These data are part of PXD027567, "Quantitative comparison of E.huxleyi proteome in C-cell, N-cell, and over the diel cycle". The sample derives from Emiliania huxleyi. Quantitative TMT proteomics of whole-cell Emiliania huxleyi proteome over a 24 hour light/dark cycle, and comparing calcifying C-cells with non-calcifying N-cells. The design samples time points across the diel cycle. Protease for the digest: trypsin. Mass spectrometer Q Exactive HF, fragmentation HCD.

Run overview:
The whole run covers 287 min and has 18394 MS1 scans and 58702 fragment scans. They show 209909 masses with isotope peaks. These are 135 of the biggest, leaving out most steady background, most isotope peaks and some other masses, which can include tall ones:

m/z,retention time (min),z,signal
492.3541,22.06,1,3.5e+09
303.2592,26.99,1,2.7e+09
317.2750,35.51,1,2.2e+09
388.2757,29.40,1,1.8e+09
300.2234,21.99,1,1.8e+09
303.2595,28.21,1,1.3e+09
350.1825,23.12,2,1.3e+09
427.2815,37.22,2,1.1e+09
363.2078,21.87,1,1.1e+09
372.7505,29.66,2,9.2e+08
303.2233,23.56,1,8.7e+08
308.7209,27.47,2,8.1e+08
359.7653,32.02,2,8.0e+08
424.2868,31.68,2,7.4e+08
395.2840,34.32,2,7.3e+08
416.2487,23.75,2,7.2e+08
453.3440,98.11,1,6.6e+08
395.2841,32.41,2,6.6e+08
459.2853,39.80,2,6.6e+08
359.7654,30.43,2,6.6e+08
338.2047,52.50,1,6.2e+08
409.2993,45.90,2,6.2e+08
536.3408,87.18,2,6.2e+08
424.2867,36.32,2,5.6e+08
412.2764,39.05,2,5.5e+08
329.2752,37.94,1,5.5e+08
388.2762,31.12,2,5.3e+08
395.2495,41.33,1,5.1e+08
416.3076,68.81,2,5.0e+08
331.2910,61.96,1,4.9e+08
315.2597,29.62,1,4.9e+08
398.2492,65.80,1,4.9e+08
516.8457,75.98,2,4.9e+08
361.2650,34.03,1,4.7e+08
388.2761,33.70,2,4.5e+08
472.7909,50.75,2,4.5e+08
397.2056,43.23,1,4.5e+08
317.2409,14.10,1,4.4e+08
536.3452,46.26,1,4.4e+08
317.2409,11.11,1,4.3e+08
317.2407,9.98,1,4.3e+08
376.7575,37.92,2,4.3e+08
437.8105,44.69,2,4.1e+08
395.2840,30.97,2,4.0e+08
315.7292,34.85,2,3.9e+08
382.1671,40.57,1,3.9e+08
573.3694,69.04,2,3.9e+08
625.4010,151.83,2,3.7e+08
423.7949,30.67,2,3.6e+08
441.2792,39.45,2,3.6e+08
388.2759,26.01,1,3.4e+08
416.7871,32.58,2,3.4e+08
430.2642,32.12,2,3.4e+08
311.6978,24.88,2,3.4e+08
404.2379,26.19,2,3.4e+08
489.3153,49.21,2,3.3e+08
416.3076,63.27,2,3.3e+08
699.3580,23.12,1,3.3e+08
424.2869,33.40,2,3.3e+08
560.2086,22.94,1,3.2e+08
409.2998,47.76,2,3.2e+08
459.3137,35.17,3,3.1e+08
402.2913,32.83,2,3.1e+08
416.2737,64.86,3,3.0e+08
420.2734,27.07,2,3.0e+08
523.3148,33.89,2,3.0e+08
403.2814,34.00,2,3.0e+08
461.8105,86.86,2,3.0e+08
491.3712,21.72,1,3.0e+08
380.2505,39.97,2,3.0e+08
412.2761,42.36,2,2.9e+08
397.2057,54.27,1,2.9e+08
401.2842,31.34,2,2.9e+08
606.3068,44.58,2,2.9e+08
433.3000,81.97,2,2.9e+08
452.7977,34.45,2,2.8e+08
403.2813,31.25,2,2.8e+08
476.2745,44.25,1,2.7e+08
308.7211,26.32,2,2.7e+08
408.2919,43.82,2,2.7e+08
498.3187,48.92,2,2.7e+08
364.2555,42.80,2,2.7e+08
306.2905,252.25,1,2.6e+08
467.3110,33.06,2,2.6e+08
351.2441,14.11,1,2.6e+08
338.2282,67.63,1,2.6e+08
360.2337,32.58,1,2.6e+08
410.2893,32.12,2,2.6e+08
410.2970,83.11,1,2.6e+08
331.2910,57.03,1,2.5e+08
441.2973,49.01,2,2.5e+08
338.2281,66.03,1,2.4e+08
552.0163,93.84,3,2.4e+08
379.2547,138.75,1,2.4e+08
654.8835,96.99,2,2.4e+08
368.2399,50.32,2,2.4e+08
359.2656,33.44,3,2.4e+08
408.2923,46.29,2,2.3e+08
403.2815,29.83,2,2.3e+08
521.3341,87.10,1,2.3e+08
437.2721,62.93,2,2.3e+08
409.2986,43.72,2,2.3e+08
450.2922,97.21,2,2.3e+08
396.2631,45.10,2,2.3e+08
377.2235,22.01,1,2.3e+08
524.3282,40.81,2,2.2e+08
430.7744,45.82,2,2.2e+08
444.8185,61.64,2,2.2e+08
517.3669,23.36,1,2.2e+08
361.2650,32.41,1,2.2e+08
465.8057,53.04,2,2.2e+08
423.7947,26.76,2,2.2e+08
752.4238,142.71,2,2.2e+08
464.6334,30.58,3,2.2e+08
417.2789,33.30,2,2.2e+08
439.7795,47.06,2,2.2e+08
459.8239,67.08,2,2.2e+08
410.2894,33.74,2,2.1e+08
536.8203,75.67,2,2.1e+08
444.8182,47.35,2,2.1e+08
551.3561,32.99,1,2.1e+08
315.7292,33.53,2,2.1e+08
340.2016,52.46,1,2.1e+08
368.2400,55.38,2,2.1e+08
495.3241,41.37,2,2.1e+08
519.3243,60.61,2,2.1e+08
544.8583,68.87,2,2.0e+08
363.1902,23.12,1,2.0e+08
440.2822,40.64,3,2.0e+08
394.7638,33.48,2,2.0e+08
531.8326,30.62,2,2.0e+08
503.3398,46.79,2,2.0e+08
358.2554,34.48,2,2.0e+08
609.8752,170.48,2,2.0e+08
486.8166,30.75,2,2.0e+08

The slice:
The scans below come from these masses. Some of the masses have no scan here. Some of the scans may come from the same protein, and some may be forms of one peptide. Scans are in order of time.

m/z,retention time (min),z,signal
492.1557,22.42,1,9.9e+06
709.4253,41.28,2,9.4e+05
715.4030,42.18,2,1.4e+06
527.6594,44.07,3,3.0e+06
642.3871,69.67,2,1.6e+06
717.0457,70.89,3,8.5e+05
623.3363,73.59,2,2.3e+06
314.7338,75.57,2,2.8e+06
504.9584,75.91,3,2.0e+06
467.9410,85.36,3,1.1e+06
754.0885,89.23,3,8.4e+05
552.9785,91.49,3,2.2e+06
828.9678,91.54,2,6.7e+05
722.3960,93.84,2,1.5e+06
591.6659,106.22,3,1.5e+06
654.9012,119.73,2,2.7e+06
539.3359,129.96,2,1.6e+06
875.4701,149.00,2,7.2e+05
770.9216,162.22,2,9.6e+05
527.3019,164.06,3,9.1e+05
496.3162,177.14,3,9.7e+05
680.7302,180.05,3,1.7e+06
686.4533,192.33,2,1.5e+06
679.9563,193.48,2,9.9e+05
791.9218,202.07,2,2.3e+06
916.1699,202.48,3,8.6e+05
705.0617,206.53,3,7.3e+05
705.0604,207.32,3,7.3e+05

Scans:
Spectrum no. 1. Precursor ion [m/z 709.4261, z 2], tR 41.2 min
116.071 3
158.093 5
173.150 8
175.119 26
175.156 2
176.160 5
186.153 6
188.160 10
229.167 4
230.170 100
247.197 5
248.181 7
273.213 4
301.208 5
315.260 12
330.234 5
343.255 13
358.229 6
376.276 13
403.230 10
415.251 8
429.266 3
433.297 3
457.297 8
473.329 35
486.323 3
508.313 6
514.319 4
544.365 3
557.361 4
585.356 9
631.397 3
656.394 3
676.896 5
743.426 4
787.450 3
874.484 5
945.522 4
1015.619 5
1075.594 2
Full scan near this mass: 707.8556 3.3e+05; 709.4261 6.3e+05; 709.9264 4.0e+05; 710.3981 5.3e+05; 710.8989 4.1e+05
Marked peaks:
376.276	y1
473.329	y2
544.365	y3
631.397	y4
1075.594	y8
343.255	b1
457.297	b2
585.356	b3
787.450	b5
874.484	b6
945.522	b7
315.260	a1
557.361	a3
230.170	tag ion
First choice: [+229.1629]-INQTTSAPK[+229.1629] (near certain)

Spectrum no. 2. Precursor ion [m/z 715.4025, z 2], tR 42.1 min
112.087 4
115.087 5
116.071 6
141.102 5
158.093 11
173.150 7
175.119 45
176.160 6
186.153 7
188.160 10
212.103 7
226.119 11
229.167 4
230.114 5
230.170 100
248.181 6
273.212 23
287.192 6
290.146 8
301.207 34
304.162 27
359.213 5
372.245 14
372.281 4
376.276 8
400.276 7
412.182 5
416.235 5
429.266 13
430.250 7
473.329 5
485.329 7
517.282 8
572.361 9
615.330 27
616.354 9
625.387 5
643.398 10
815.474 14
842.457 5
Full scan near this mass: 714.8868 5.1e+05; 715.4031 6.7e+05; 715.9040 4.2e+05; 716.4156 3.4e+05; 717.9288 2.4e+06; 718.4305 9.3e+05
Marked peaks:
175.119	y1
815.474	y7
301.207	b1
429.266	b2
615.330	b4
842.457	b6
158.093	y1-NH3
273.212	a1
112.087	immonium R-NH3
230.170	tag ion
First choice: [+229.1629]-AQADVQTQALR (near certain)

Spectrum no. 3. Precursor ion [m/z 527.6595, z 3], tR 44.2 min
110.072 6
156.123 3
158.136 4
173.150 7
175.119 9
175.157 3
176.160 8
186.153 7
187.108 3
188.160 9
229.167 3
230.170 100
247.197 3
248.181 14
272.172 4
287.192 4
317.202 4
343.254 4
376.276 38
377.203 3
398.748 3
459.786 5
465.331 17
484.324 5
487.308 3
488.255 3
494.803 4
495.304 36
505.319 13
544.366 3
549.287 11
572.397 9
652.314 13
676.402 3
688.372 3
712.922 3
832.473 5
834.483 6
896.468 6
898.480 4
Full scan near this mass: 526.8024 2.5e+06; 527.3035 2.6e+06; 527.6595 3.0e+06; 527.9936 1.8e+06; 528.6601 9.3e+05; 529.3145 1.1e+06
Marked peaks:
376.276	y1
572.397	y3
465.331	y4(2+)
317.202	b1
652.314	b4
230.170	tag ion
First choice: [+229.1629]-SGYDK[+229.1629]PVK[+229.1629] (likely)

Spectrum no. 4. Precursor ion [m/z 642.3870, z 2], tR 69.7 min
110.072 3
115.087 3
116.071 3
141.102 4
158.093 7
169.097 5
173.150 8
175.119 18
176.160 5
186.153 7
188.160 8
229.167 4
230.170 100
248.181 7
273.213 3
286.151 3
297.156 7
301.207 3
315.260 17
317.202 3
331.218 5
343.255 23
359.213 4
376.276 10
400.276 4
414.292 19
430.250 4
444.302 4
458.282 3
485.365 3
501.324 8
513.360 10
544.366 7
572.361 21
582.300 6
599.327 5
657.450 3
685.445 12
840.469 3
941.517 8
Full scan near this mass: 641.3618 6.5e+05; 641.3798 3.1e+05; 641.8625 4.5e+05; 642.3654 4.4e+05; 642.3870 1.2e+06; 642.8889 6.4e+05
Marked peaks:
175.119	y1
599.327	y5
840.469	y8
941.517	y9
343.255	b1
444.302	b2
501.324	b3
572.361	b4
685.445	b5
158.093	y1-NH3
286.151	y2-NH3
582.300	y5-NH3
315.260	a1
544.366	a4
657.450	a5
297.156	internal-PAQ
230.170	tag ion
First choice: [+229.1629]-LTGALPAQQR (near certain)

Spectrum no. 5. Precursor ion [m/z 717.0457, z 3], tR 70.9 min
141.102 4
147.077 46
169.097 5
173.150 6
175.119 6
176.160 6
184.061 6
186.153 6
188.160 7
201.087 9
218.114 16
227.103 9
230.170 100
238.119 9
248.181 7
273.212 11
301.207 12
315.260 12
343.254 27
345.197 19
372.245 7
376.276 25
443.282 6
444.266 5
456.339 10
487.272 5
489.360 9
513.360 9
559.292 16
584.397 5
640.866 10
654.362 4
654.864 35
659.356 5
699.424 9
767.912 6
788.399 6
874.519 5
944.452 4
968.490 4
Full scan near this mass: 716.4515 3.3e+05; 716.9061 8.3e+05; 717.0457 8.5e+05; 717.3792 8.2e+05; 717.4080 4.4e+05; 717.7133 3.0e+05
Marked peaks:
147.077	y1
218.114	y2
301.207	b1
372.245	b2
443.282	b3
659.356	b5
788.399	b6
654.864	b8(2+)
767.912	b10(2+)
201.087	y2-NH3
273.212	a1
230.170	tag ion
First choice: [+229.1629]-AAASEEYK[+229.1629]PEPASAAAQ (near certain)

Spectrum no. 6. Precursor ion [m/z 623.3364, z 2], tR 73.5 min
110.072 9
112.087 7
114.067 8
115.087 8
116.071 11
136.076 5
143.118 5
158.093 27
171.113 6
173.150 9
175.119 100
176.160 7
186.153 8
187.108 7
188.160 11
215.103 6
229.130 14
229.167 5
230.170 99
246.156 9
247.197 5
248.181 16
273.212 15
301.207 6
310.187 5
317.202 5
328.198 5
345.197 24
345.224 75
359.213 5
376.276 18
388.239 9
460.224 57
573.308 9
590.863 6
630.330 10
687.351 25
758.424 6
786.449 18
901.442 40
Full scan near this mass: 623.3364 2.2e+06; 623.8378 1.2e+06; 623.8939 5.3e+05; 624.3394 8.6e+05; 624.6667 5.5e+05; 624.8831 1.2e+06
Marked peaks:
175.119	y1
246.156	y2
345.224	y3
786.449	y8
345.197	b1
460.224	b2
573.308	b3
630.330	b4
687.351	b5
901.442	b7
158.093	y1-NH3
229.130	y2-NH3
328.198	y3-NH3
317.202	a1
143.118	internal-LG-CO
171.113	internal-LG
187.108	internal-VD-CO
215.103	internal-VD
112.087	immonium R-NH3
230.170	tag ion
First choice: [+229.1629]-DDLGGVDVAR (near certain)

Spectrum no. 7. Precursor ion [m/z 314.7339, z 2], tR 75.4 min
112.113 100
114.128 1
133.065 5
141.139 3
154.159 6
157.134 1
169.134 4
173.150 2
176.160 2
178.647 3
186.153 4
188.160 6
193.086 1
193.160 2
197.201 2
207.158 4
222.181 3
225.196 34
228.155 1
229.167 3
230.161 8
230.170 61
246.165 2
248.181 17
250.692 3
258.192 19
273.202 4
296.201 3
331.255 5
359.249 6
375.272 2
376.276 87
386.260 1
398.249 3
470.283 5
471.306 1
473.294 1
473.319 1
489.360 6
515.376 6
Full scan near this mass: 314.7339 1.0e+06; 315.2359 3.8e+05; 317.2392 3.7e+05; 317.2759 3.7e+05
Marked peaks: no ion series assigned
First choice: none found

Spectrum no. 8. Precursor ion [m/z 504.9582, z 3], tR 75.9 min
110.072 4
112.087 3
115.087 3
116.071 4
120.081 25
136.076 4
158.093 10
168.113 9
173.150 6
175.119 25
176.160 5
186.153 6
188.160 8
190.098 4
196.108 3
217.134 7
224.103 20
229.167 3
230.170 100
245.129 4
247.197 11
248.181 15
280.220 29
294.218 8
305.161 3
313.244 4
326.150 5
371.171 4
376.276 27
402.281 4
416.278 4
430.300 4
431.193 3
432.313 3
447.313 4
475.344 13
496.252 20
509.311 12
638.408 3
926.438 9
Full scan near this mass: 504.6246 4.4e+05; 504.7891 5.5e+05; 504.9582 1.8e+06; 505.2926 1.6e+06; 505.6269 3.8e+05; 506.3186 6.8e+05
Marked peaks:
175.119	y1
496.252	y4
926.438	y8
294.218	b1(2+)
416.278	b3(2+)
509.311	b5(2+)
158.093	y1-NH3
305.161	y2-NH3
196.108	y3-H2O(2+)
431.193	internal-PFAD
112.087	immonium R-NH3
120.081	immonium F
230.170	tag ion
First choice: [+229.1629]-K[+229.1629]PFADSSFR (near certain)

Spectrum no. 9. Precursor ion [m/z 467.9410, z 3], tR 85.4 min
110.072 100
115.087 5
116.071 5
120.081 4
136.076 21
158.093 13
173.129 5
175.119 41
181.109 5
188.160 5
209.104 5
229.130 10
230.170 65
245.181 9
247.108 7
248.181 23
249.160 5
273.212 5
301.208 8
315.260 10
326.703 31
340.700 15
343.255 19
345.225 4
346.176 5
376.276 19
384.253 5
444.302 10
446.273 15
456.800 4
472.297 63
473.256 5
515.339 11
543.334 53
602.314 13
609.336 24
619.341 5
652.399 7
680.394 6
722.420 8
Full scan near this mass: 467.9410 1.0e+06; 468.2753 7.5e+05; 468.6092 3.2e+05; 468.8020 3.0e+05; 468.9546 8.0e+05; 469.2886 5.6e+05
Marked peaks:
175.119	y1
345.225	y3
446.273	y4
609.336	y5
722.420	y6
343.255	b1
472.297	b2
543.334	b3
680.394	b4
340.700	b4(2+)
158.093	y1-NH3
229.130	y2-NH3
315.260	a1
444.302	a2
515.339	a3
652.399	a4
181.109	internal-AH-CO
209.104	internal-AH
110.072	immonium H
136.076	immonium Y
230.170	tag ion
First choice: [+229.1629]-LEAHLYTVAR (near certain)

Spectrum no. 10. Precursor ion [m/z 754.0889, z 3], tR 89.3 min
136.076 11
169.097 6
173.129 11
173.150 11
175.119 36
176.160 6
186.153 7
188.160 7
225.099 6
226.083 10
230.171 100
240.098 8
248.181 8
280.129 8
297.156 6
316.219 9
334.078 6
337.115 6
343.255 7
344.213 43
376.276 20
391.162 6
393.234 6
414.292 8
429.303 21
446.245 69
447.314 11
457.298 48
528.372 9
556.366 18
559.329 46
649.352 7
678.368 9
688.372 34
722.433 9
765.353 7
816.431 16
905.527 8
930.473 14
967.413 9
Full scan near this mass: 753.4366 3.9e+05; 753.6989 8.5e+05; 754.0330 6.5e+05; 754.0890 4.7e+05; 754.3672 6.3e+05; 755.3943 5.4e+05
Marked peaks:
376.276	y1
905.527	y8
393.234	b1
649.352	b4
678.368	b11(2+)
136.076	immonium Y
230.171	tag ion
First choice: [+229.1629]-YAANVRPPAADGTGGGSLK[+229.1629] (toss-up)

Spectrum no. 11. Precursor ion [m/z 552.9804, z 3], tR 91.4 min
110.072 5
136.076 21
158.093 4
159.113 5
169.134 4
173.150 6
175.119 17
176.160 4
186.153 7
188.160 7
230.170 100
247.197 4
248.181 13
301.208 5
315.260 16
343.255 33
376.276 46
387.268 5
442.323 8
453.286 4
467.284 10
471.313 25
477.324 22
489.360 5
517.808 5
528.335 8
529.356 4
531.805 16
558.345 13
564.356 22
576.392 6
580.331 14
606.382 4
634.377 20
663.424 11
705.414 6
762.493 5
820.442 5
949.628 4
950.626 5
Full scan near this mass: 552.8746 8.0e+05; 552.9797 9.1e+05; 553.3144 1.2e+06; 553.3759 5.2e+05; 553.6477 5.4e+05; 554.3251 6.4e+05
Marked peaks:
376.276	y1
477.324	y2
564.356	y3
663.424	y4
343.255	b1
471.313	b2
634.377	b3
705.414	b4
820.442	b5
315.260	a1
606.382	a3
136.076	immonium Y
230.170	tag ion
First choice: [+229.1629]-LQYADSSVSTK[+229.1629] (near certain)

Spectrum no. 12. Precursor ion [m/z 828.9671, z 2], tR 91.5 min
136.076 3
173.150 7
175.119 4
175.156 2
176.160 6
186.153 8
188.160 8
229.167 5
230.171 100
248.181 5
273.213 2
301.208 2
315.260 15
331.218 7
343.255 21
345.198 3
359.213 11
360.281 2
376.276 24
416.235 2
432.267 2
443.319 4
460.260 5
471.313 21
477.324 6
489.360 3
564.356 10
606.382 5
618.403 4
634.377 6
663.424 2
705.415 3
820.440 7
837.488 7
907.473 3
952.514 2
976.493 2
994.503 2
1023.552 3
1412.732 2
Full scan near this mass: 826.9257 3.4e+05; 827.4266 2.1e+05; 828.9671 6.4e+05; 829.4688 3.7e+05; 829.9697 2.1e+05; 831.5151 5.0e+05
Same neutral mass as scan 11, in a different charge state and at about the same time. The peaks in common include scan 11's b2, b3, b4, b5, y1, y2, y3 and y4.
Marked peaks:
376.276	y1
477.324	y2
564.356	y3
663.424	y4
837.488	y6
952.514	y7
1023.552	y8
343.255	b1
471.313	b2
634.377	b3
705.415	b4
820.440	b5
907.473	b6
994.503	b7
976.493	b7-H2O
315.260	a1
443.319	a2
606.382	a3
136.076	immonium Y
230.171	tag ion
First choice: [+229.1629]-LQYADSSVSTK[+229.1629] (near certain)

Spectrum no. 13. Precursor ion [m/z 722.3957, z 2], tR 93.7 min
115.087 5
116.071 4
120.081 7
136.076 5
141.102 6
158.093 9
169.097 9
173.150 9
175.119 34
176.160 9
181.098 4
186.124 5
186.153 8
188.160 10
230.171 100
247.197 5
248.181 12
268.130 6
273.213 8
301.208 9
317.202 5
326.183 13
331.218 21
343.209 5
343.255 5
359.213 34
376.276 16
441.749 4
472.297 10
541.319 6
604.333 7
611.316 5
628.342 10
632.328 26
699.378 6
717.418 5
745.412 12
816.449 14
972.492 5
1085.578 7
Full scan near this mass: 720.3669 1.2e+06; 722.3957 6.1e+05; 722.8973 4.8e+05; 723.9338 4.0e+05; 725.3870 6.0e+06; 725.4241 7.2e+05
Marked peaks:
175.119	y1
343.209	y3
628.342	y6
699.378	y7
972.492	y9
1085.578	y10
359.213	b1
472.297	b2
632.328	b3
745.412	b4
816.449	b5
158.093	y1-NH3
326.183	y3-NH3
611.316	y6-NH3
331.218	a1
604.333	a3
717.418	a4
141.102	internal-AP-CO
169.097	internal-AP
230.171	tag ion
First choice: [+229.1629]-ELC[+57.0215]LAPTSPAR (near certain)

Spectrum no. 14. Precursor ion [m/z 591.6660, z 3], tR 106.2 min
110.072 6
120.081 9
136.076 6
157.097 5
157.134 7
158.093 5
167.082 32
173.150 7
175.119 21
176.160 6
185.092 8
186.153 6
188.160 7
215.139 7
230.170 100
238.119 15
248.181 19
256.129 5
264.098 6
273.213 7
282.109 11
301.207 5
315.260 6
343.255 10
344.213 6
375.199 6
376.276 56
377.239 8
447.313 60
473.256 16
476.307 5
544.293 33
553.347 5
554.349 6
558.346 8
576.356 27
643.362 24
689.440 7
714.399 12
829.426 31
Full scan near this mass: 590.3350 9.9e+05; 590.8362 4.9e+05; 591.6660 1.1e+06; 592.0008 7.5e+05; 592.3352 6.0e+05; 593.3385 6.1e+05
Marked peaks:
376.276	y1
447.313	y2
576.356	y3
689.440	y4
344.213	b1
473.256	b2
544.293	b3
643.362	b4
714.399	b5
829.426	b6
558.346	y3-H2O
157.097	internal-PS-CO
167.082	internal-PS-H2O
185.092	internal-PS
238.119	internal-PSA-H2O
256.129	internal-PSA
230.170	tag ion
First choice: [+229.1629]-NEAVADPSALEAK[+229.1629] (near certain)

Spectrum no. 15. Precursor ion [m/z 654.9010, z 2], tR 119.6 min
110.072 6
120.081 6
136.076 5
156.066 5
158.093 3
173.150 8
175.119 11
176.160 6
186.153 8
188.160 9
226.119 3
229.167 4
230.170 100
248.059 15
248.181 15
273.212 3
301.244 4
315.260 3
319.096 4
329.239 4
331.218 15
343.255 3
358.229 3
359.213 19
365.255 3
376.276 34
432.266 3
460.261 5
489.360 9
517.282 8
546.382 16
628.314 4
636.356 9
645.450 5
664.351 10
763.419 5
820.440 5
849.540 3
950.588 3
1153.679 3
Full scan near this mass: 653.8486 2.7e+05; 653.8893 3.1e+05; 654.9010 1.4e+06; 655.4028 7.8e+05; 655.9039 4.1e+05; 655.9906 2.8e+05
Marked peaks:
376.276	y1
489.360	y2
546.382	y3
645.450	y4
849.540	y6
950.588	y7
359.213	b1
460.261	b2
517.282	b3
664.351	b4
763.419	b5
820.440	b6
331.218	a1
432.266	a2
636.356	a4
120.081	immonium F
230.170	tag ion
First choice: [+229.1629]-ETGFVGLK[+229.1629] (near certain)

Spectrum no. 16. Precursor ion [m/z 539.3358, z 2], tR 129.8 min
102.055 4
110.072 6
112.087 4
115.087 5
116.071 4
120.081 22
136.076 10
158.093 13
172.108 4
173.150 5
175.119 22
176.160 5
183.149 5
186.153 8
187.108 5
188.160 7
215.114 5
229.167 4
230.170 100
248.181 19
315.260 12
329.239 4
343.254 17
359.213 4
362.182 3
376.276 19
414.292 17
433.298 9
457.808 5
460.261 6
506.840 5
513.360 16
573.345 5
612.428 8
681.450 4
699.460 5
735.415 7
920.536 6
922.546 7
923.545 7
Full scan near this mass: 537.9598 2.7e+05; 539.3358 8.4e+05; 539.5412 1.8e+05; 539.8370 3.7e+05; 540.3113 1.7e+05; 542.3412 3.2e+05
Marked peaks:
175.119	y1
735.415	y7
343.254	b1
414.292	b2
513.360	b3
612.428	b4
699.460	b5
158.093	y1-NH3
215.114	y2-NH3
362.182	y3-NH3
681.450	b5-H2O
315.260	a1
112.087	immonium R-NH3
120.081	immonium F
230.170	tag ion
First choice: [+229.1629]-IAVVSFGR (near certain)

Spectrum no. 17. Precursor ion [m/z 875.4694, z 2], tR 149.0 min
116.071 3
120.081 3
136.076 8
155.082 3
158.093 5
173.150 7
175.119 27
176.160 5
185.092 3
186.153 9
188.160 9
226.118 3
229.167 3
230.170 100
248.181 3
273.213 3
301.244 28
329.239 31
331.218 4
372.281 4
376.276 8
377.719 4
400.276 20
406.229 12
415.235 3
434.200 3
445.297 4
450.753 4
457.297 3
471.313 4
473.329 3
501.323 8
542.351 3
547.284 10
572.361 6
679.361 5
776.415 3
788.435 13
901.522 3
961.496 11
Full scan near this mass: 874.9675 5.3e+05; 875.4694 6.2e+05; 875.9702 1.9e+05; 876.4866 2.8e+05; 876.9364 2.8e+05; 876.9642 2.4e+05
Marked peaks:
175.119	y1
434.200	y4
547.284	y5
961.496	y9
329.239	b1
400.276	b2
501.323	b3
572.361	b4
788.435	b6
901.522	b7
158.093	y1-NH3
301.244	a1
372.281	a2
473.329	a3
230.170	tag ion
First choice: [+229.1629]-VATATDLATEIGSDR selected as M+1 (near certain)

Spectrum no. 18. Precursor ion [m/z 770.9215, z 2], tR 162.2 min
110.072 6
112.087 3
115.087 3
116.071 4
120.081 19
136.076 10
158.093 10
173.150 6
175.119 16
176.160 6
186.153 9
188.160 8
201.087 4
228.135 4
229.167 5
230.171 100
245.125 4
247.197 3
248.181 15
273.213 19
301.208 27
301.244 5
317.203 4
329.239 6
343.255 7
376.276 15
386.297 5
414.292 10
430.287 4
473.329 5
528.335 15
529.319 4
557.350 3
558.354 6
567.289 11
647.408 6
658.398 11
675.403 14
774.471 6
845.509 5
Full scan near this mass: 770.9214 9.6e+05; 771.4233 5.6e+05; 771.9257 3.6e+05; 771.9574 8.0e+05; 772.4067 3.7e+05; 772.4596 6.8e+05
Marked peaks:
175.119	y1
567.289	y5
301.208	b1
414.292	b2
528.335	b3
675.403	b4
774.471	b5
845.509	b6
158.093	y1-NH3
245.125	y2-NH3
273.213	a1
386.297	a2
647.408	a4
112.087	immonium R-NH3
120.081	immonium F
230.171	tag ion
First choice: [+229.1629]-ALNFVAEGTFSR (near certain)

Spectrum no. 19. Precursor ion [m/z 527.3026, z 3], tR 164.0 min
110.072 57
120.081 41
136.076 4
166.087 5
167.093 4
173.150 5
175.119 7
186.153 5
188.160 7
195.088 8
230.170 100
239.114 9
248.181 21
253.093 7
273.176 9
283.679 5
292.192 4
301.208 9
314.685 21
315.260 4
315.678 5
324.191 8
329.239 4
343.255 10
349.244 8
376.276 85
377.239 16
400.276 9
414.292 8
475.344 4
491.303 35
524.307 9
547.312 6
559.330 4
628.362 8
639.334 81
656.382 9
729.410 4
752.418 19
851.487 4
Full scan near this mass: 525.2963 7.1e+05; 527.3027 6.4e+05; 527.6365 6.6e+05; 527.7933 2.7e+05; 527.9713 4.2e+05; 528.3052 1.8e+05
Marked peaks:
376.276	y1
491.303	y2
628.362	y3
314.685	y3(2+)
729.410	y4
377.239	b1
524.307	b2
639.334	b3
752.418	b4
851.487	b5
349.244	a1
239.114	internal-TH
253.093	internal-HD
110.072	immonium H
120.081	immonium F
230.170	tag ion
First choice: [+229.1629]-FFDLVTHDK[+229.1629] (near certain)

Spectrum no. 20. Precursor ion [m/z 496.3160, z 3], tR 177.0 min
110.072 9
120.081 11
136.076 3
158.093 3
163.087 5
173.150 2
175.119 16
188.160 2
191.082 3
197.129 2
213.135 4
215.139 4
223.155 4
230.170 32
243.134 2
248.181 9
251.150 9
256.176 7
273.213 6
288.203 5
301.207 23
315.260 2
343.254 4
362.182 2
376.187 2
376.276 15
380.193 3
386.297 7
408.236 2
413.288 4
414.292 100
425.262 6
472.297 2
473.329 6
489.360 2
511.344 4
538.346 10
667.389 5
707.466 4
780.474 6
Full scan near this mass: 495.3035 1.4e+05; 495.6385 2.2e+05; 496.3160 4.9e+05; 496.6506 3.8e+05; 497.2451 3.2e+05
Marked peaks:
175.119	y1
288.203	y2
425.262	y3
213.135	y3(2+)
538.346	y4
667.389	y5
780.474	y6
301.207	b1
414.292	b2
511.344	b3
707.466	b5
158.093	y1-NH3
408.236	y3-NH3
273.213	a1
386.297	a2
197.129	internal-PV
215.139	internal-LE-CO
223.155	internal-LH-CO
243.134	internal-LE
251.150	internal-LH
362.182	internal-ELH-H2O
380.193	internal-ELH
110.072	immonium H
230.170	tag ion
First choice: [+229.1629]-ALPPVLELHLR (near certain)

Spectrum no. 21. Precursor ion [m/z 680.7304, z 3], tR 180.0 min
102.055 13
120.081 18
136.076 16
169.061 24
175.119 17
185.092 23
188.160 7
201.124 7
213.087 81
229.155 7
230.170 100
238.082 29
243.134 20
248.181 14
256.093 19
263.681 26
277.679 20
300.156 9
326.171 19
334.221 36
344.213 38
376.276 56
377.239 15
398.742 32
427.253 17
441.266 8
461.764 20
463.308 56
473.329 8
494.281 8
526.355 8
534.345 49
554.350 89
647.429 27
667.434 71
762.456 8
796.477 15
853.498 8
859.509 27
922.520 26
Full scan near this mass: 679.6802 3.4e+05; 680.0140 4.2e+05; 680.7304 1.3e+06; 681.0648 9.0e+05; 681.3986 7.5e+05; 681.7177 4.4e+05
Marked peaks:
376.276	y1
463.308	y2
534.345	y3
647.429	y4
762.456	y5
859.509	y6
344.213	b1
441.266	b2
554.350	b3
667.434	b4
796.477	b5
853.498	b6
922.520	b7-H2O
526.355	a3
185.092	internal-PD-CO
213.087	internal-PD
243.134	internal-LE
300.156	internal-LEG
326.171	internal-PDI
102.055	immonium E
230.170	tag ion
First choice: [+229.1629]-NPLLEGSAAVPDIASK[+229.1629] (near certain)

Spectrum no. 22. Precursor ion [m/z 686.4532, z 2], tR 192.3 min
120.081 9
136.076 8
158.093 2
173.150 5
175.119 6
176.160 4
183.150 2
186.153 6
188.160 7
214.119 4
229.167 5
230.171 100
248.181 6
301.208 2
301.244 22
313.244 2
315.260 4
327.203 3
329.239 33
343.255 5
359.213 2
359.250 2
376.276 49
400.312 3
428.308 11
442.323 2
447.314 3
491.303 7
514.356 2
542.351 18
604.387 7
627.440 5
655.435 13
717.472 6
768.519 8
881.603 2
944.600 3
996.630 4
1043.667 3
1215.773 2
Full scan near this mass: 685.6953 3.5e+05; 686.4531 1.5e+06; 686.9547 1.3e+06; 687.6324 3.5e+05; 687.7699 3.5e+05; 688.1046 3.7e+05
Marked peaks:
376.276	y1
491.303	y2
604.387	y3
717.472	y4
944.600	y6
1043.667	y7
329.239	b1
428.308	b2
542.351	b3
655.435	b4
768.519	b5
881.603	b6
996.630	b7
359.250	y1-NH3
301.244	a1
400.312	a2
514.356	a3
627.440	a4
214.119	internal-VN
327.203	internal-VNL
230.171	tag ion
First choice: [+229.1629]-VVNLLLDK[+229.1629] (near certain)

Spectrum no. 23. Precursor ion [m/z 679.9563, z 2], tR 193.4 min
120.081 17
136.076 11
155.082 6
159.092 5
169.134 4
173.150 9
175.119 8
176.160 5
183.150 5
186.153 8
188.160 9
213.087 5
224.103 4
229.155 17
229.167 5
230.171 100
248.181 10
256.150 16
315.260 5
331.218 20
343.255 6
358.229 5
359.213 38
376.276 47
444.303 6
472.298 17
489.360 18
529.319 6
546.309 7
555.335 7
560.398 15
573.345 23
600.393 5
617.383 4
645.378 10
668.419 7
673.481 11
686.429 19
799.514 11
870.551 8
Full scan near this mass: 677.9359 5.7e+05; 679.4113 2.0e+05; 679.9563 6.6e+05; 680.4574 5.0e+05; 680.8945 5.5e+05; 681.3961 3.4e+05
Marked peaks:
376.276	y1
489.360	y2
560.398	y3
673.481	y4
359.213	b1
472.298	b2
573.345	b3
686.429	b4
799.514	b5
870.551	b6
555.335	b3-H2O
668.419	b4-H2O
331.218	a1
230.171	tag ion
First choice: [+229.1629]-ELTLLALK[+229.1629] (near certain)

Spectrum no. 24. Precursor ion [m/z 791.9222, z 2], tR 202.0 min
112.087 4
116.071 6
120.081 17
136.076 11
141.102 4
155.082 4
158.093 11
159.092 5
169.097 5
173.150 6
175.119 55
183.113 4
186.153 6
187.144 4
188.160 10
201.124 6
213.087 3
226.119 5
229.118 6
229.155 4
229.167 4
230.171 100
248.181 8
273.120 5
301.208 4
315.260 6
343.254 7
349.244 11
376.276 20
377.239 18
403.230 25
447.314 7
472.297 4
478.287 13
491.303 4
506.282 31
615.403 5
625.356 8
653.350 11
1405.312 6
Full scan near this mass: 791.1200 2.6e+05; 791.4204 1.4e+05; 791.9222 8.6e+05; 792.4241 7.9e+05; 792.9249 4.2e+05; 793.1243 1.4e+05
Marked peaks:
175.119	y1
403.230	y3
377.239	b1
506.282	b2
653.350	b3
158.093	y1-NH3
273.120	y2-NH3
349.244	a1
478.287	a2
625.356	a3
201.124	internal-LD-CO
229.118	internal-LD
112.087	immonium R-NH3
120.081	immonium F
230.171	tag ion
First choice: [+229.1629]-FEFPTTLDLDR (likely)

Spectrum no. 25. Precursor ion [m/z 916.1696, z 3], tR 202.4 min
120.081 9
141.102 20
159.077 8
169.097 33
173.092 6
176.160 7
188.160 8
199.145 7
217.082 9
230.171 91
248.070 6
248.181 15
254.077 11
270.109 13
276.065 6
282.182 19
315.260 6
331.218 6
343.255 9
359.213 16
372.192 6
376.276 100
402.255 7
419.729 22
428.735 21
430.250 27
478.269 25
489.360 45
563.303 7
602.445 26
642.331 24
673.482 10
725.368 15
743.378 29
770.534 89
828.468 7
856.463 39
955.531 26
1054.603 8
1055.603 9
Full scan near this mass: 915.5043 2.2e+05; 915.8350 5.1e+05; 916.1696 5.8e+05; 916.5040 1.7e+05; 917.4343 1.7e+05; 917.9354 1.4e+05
Marked peaks:
376.276	y1
489.360	y2
602.445	y3
673.482	y4
770.534	y5
359.213	b1
430.250	b2
642.331	b4
743.378	b5
856.463	b6
955.531	b7
1054.603	b8
725.368	b5-H2O
331.218	a1
402.255	a2
828.468	a6
141.102	internal-AP-CO
159.077	internal-SA
169.097	internal-AP
173.092	internal-AT
199.145	internal-VV
217.082	internal-DT
248.070	internal-C[+57.0215]S
276.065	internal-DC[+57.0215]
282.182	internal-PAL
230.171	tag ion
1055.603	b8 13C
First choice: [+229.1629]-EAPDTIVVDC[+57.0215]SATDATVPALLK[+229.1629] selected as M+2 (near certain)

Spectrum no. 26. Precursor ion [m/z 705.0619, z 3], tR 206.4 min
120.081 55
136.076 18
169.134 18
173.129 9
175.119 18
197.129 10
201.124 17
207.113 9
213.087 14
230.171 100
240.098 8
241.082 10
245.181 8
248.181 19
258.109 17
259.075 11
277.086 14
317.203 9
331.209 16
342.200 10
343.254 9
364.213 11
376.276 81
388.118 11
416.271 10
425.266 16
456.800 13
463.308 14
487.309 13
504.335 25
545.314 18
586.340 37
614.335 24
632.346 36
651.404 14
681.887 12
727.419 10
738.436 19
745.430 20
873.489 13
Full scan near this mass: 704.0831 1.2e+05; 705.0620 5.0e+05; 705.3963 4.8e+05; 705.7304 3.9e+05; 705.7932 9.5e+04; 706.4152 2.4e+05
Marked peaks:
376.276	y1
504.335	y2
651.404	y3
738.436	y4
317.203	b1
416.271	b2
545.314	b3
632.346	b4
745.430	b5
873.489	b6
487.309	y2-NH3
614.335	b4-H2O
727.419	b5-H2O
173.129	internal-SL-CO
201.124	internal-SL
240.098	internal-QE-H2O
258.109	internal-QE
259.075	internal-EM[+15.9949]-H2O
277.086	internal-EM[+15.9949]
120.081	immonium F
230.171	tag ion
First choice: [+229.1629]-SVESLQEM[+15.9949]LLSFQK[+229.1629] (near certain)

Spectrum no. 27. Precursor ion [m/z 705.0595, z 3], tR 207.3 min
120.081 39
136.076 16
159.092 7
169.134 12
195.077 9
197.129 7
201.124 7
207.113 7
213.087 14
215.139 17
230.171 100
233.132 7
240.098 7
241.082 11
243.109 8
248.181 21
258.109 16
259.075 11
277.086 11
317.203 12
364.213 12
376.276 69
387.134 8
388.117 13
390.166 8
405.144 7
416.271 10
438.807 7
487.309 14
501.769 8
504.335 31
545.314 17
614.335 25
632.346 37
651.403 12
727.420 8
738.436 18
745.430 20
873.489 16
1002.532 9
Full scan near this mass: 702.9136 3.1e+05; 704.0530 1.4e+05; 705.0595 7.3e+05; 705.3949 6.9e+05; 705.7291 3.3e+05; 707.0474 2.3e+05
The same precursor as scan 26. The peaks in common include that scan's b3, b4, b5, b6, y1, y2, y3 and y4.
Marked peaks:
376.276	y1
504.335	y2
651.403	y3
738.436	y4
317.203	b1
416.271	b2
545.314	b3
632.346	b4
745.430	b5
873.489	b6
1002.532	b7
487.309	y2-NH3
614.335	b4-H2O
727.420	b5-H2O
201.124	internal-SL
240.098	internal-QE-H2O
258.109	internal-QE
259.075	internal-EM[+15.9949]-H2O
277.086	internal-EM[+15.9949]
387.134	internal-QEM[+15.9949]-H2O
390.166	internal-EM[+15.9949]L
405.144	internal-QEM[+15.9949]
120.081	immonium F
230.171	tag ion
First choice: [+229.1629]-SVESLQEM[+15.9949]LLSFQK[+229.1629] (near certain)

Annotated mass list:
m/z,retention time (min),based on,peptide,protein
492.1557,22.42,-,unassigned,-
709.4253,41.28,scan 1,[+229.1629]-INQTTSAPK[+229.1629],Uncharacterized protein (R1FYS5)
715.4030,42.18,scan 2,[+229.1629]-AQADVQTQALR,Uncharacterized protein (R1FYS5)
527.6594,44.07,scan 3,[+229.1629]-SGYDK[+229.1629]PVK[+229.1629] (uncertain),"ubiquitinyl hydrolase 1 (A0A6V2MAN2), if the peptide is right"
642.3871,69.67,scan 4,[+229.1629]-LTGALPAQQR,ubiquitinyl hydrolase 1 (A0A6V2MAN2)
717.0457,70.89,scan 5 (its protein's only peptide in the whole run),[+229.1629]-AAASEEYK[+229.1629]PEPASAAAQ,Iron-sulfur cluster assembly protein (A0A7S3U2Z6) (rests on one peptide)
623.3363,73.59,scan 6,[+229.1629]-DDLGGVDVAR,Homoserine dehydrogenase (R1DL14)
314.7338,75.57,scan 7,unassigned,-
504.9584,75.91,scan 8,[+229.1629]-K[+229.1629]PFADSSFR,Homoserine dehydrogenase (R1DL14)
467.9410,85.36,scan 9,[+229.1629]-LEAHLYTVAR,ubiquitinyl hydrolase 1 (A0A6V2MAN2)
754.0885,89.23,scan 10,[+229.1629]-YAANVRPPAADGTGGGSLK[+229.1629] (uncertain),"Homoserine dehydrogenase (R1DL14), if the peptide is right"
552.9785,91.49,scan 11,[+229.1629]-LQYADSSVSTK[+229.1629],ubiquitinyl hydrolase 1 (A0A6V2MAN2)
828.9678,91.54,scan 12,[+229.1629]-LQYADSSVSTK[+229.1629],ubiquitinyl hydrolase 1 (A0A6V2MAN2)
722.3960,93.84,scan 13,[+229.1629]-ELC[+57.0215]LAPTSPAR,Homoserine dehydrogenase (R1DL14)
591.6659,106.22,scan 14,[+229.1629]-NEAVADPSALEAK[+229.1629],Uncharacterized protein (R1FYS5)
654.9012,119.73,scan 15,[+229.1629]-ETGFVGLK[+229.1629],ubiquitinyl hydrolase 1 (A0A6V2MAN2)
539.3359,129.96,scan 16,[+229.1629]-IAVVSFGR,ubiquitinyl hydrolase 1 (A0A6V2MAN2)
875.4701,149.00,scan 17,[+229.1629]-VATATDLATEIGSDR selected as M+1,ubiquitinyl hydrolase 1 (A0A6V2MAN2)
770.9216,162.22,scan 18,[+229.1629]-ALNFVAEGTFSR,Uncharacterized protein (R1FYS5)
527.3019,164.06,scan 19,[+229.1629]-FFDLVTHDK[+229.1629],ubiquitinyl hydrolase 1 (A0A6V2MAN2)
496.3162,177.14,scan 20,[+229.1629]-ALPPVLELHLR,ubiquitinyl hydrolase 1 (A0A6V2MAN2)
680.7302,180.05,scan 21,[+229.1629]-NPLLEGSAAVPDIASK[+229.1629],Uncharacterized protein (R1FYS5)
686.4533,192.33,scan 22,[+229.1629]-VVNLLLDK[+229.1629],ubiquitinyl hydrolase 1 (A0A6V2MAN2)
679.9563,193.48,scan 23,[+229.1629]-ELTLLALK[+229.1629],ubiquitinyl hydrolase 1 (A0A6V2MAN2)
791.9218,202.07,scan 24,[+229.1629]-FEFPTTLDLDR (uncertain),"ubiquitinyl hydrolase 1 (A0A6V2MAN2), if the peptide is right"
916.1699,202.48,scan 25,[+229.1629]-EAPDTIVVDC[+57.0215]SATDATVPALLK[+229.1629] selected as M+2,Homoserine dehydrogenase (R1DL14)
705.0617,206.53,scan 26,[+229.1629]-SVESLQEM[+15.9949]LLSFQK[+229.1629],ubiquitinyl hydrolase 1 (A0A6V2MAN2)
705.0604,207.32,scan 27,[+229.1629]-SVESLQEM[+15.9949]LLSFQK[+229.1629],ubiquitinyl hydrolase 1 (A0A6V2MAN2)

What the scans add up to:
- Scans 1, 2, 14, 18 and 21: 5 peptides of Uncharacterized protein (EMIHUDRAFT_466422, R1FYS5). These scans cover residues 55-65, 123-147, 174-185 and 303-315 of its 536 residues.
- Scans 4, 9, 11, 12, 15, 16, 17, 19, 20, 22, 23, 26 and 27: 11 peptides of ubiquitinyl hydrolase 1 (EHUX00137_LOCUS5321, A0A6V2MAN2). These scans cover residues 188-195, 246-256, 376-386, 551-584, 593-600, 606-615, 898-911, 948-955 and 1102-1109 of its 1165 residues. Scans 3 and 24 may belong here too.
- Scans 6, 8, 13 and 25: 4 peptides of Homoserine dehydrogenase (EMIHUDRAFT_420567, R1DL14). These scans cover residues 110-131, 146-154, 158-168 and 232-241 of its 384 residues. Scan 10 may belong here too.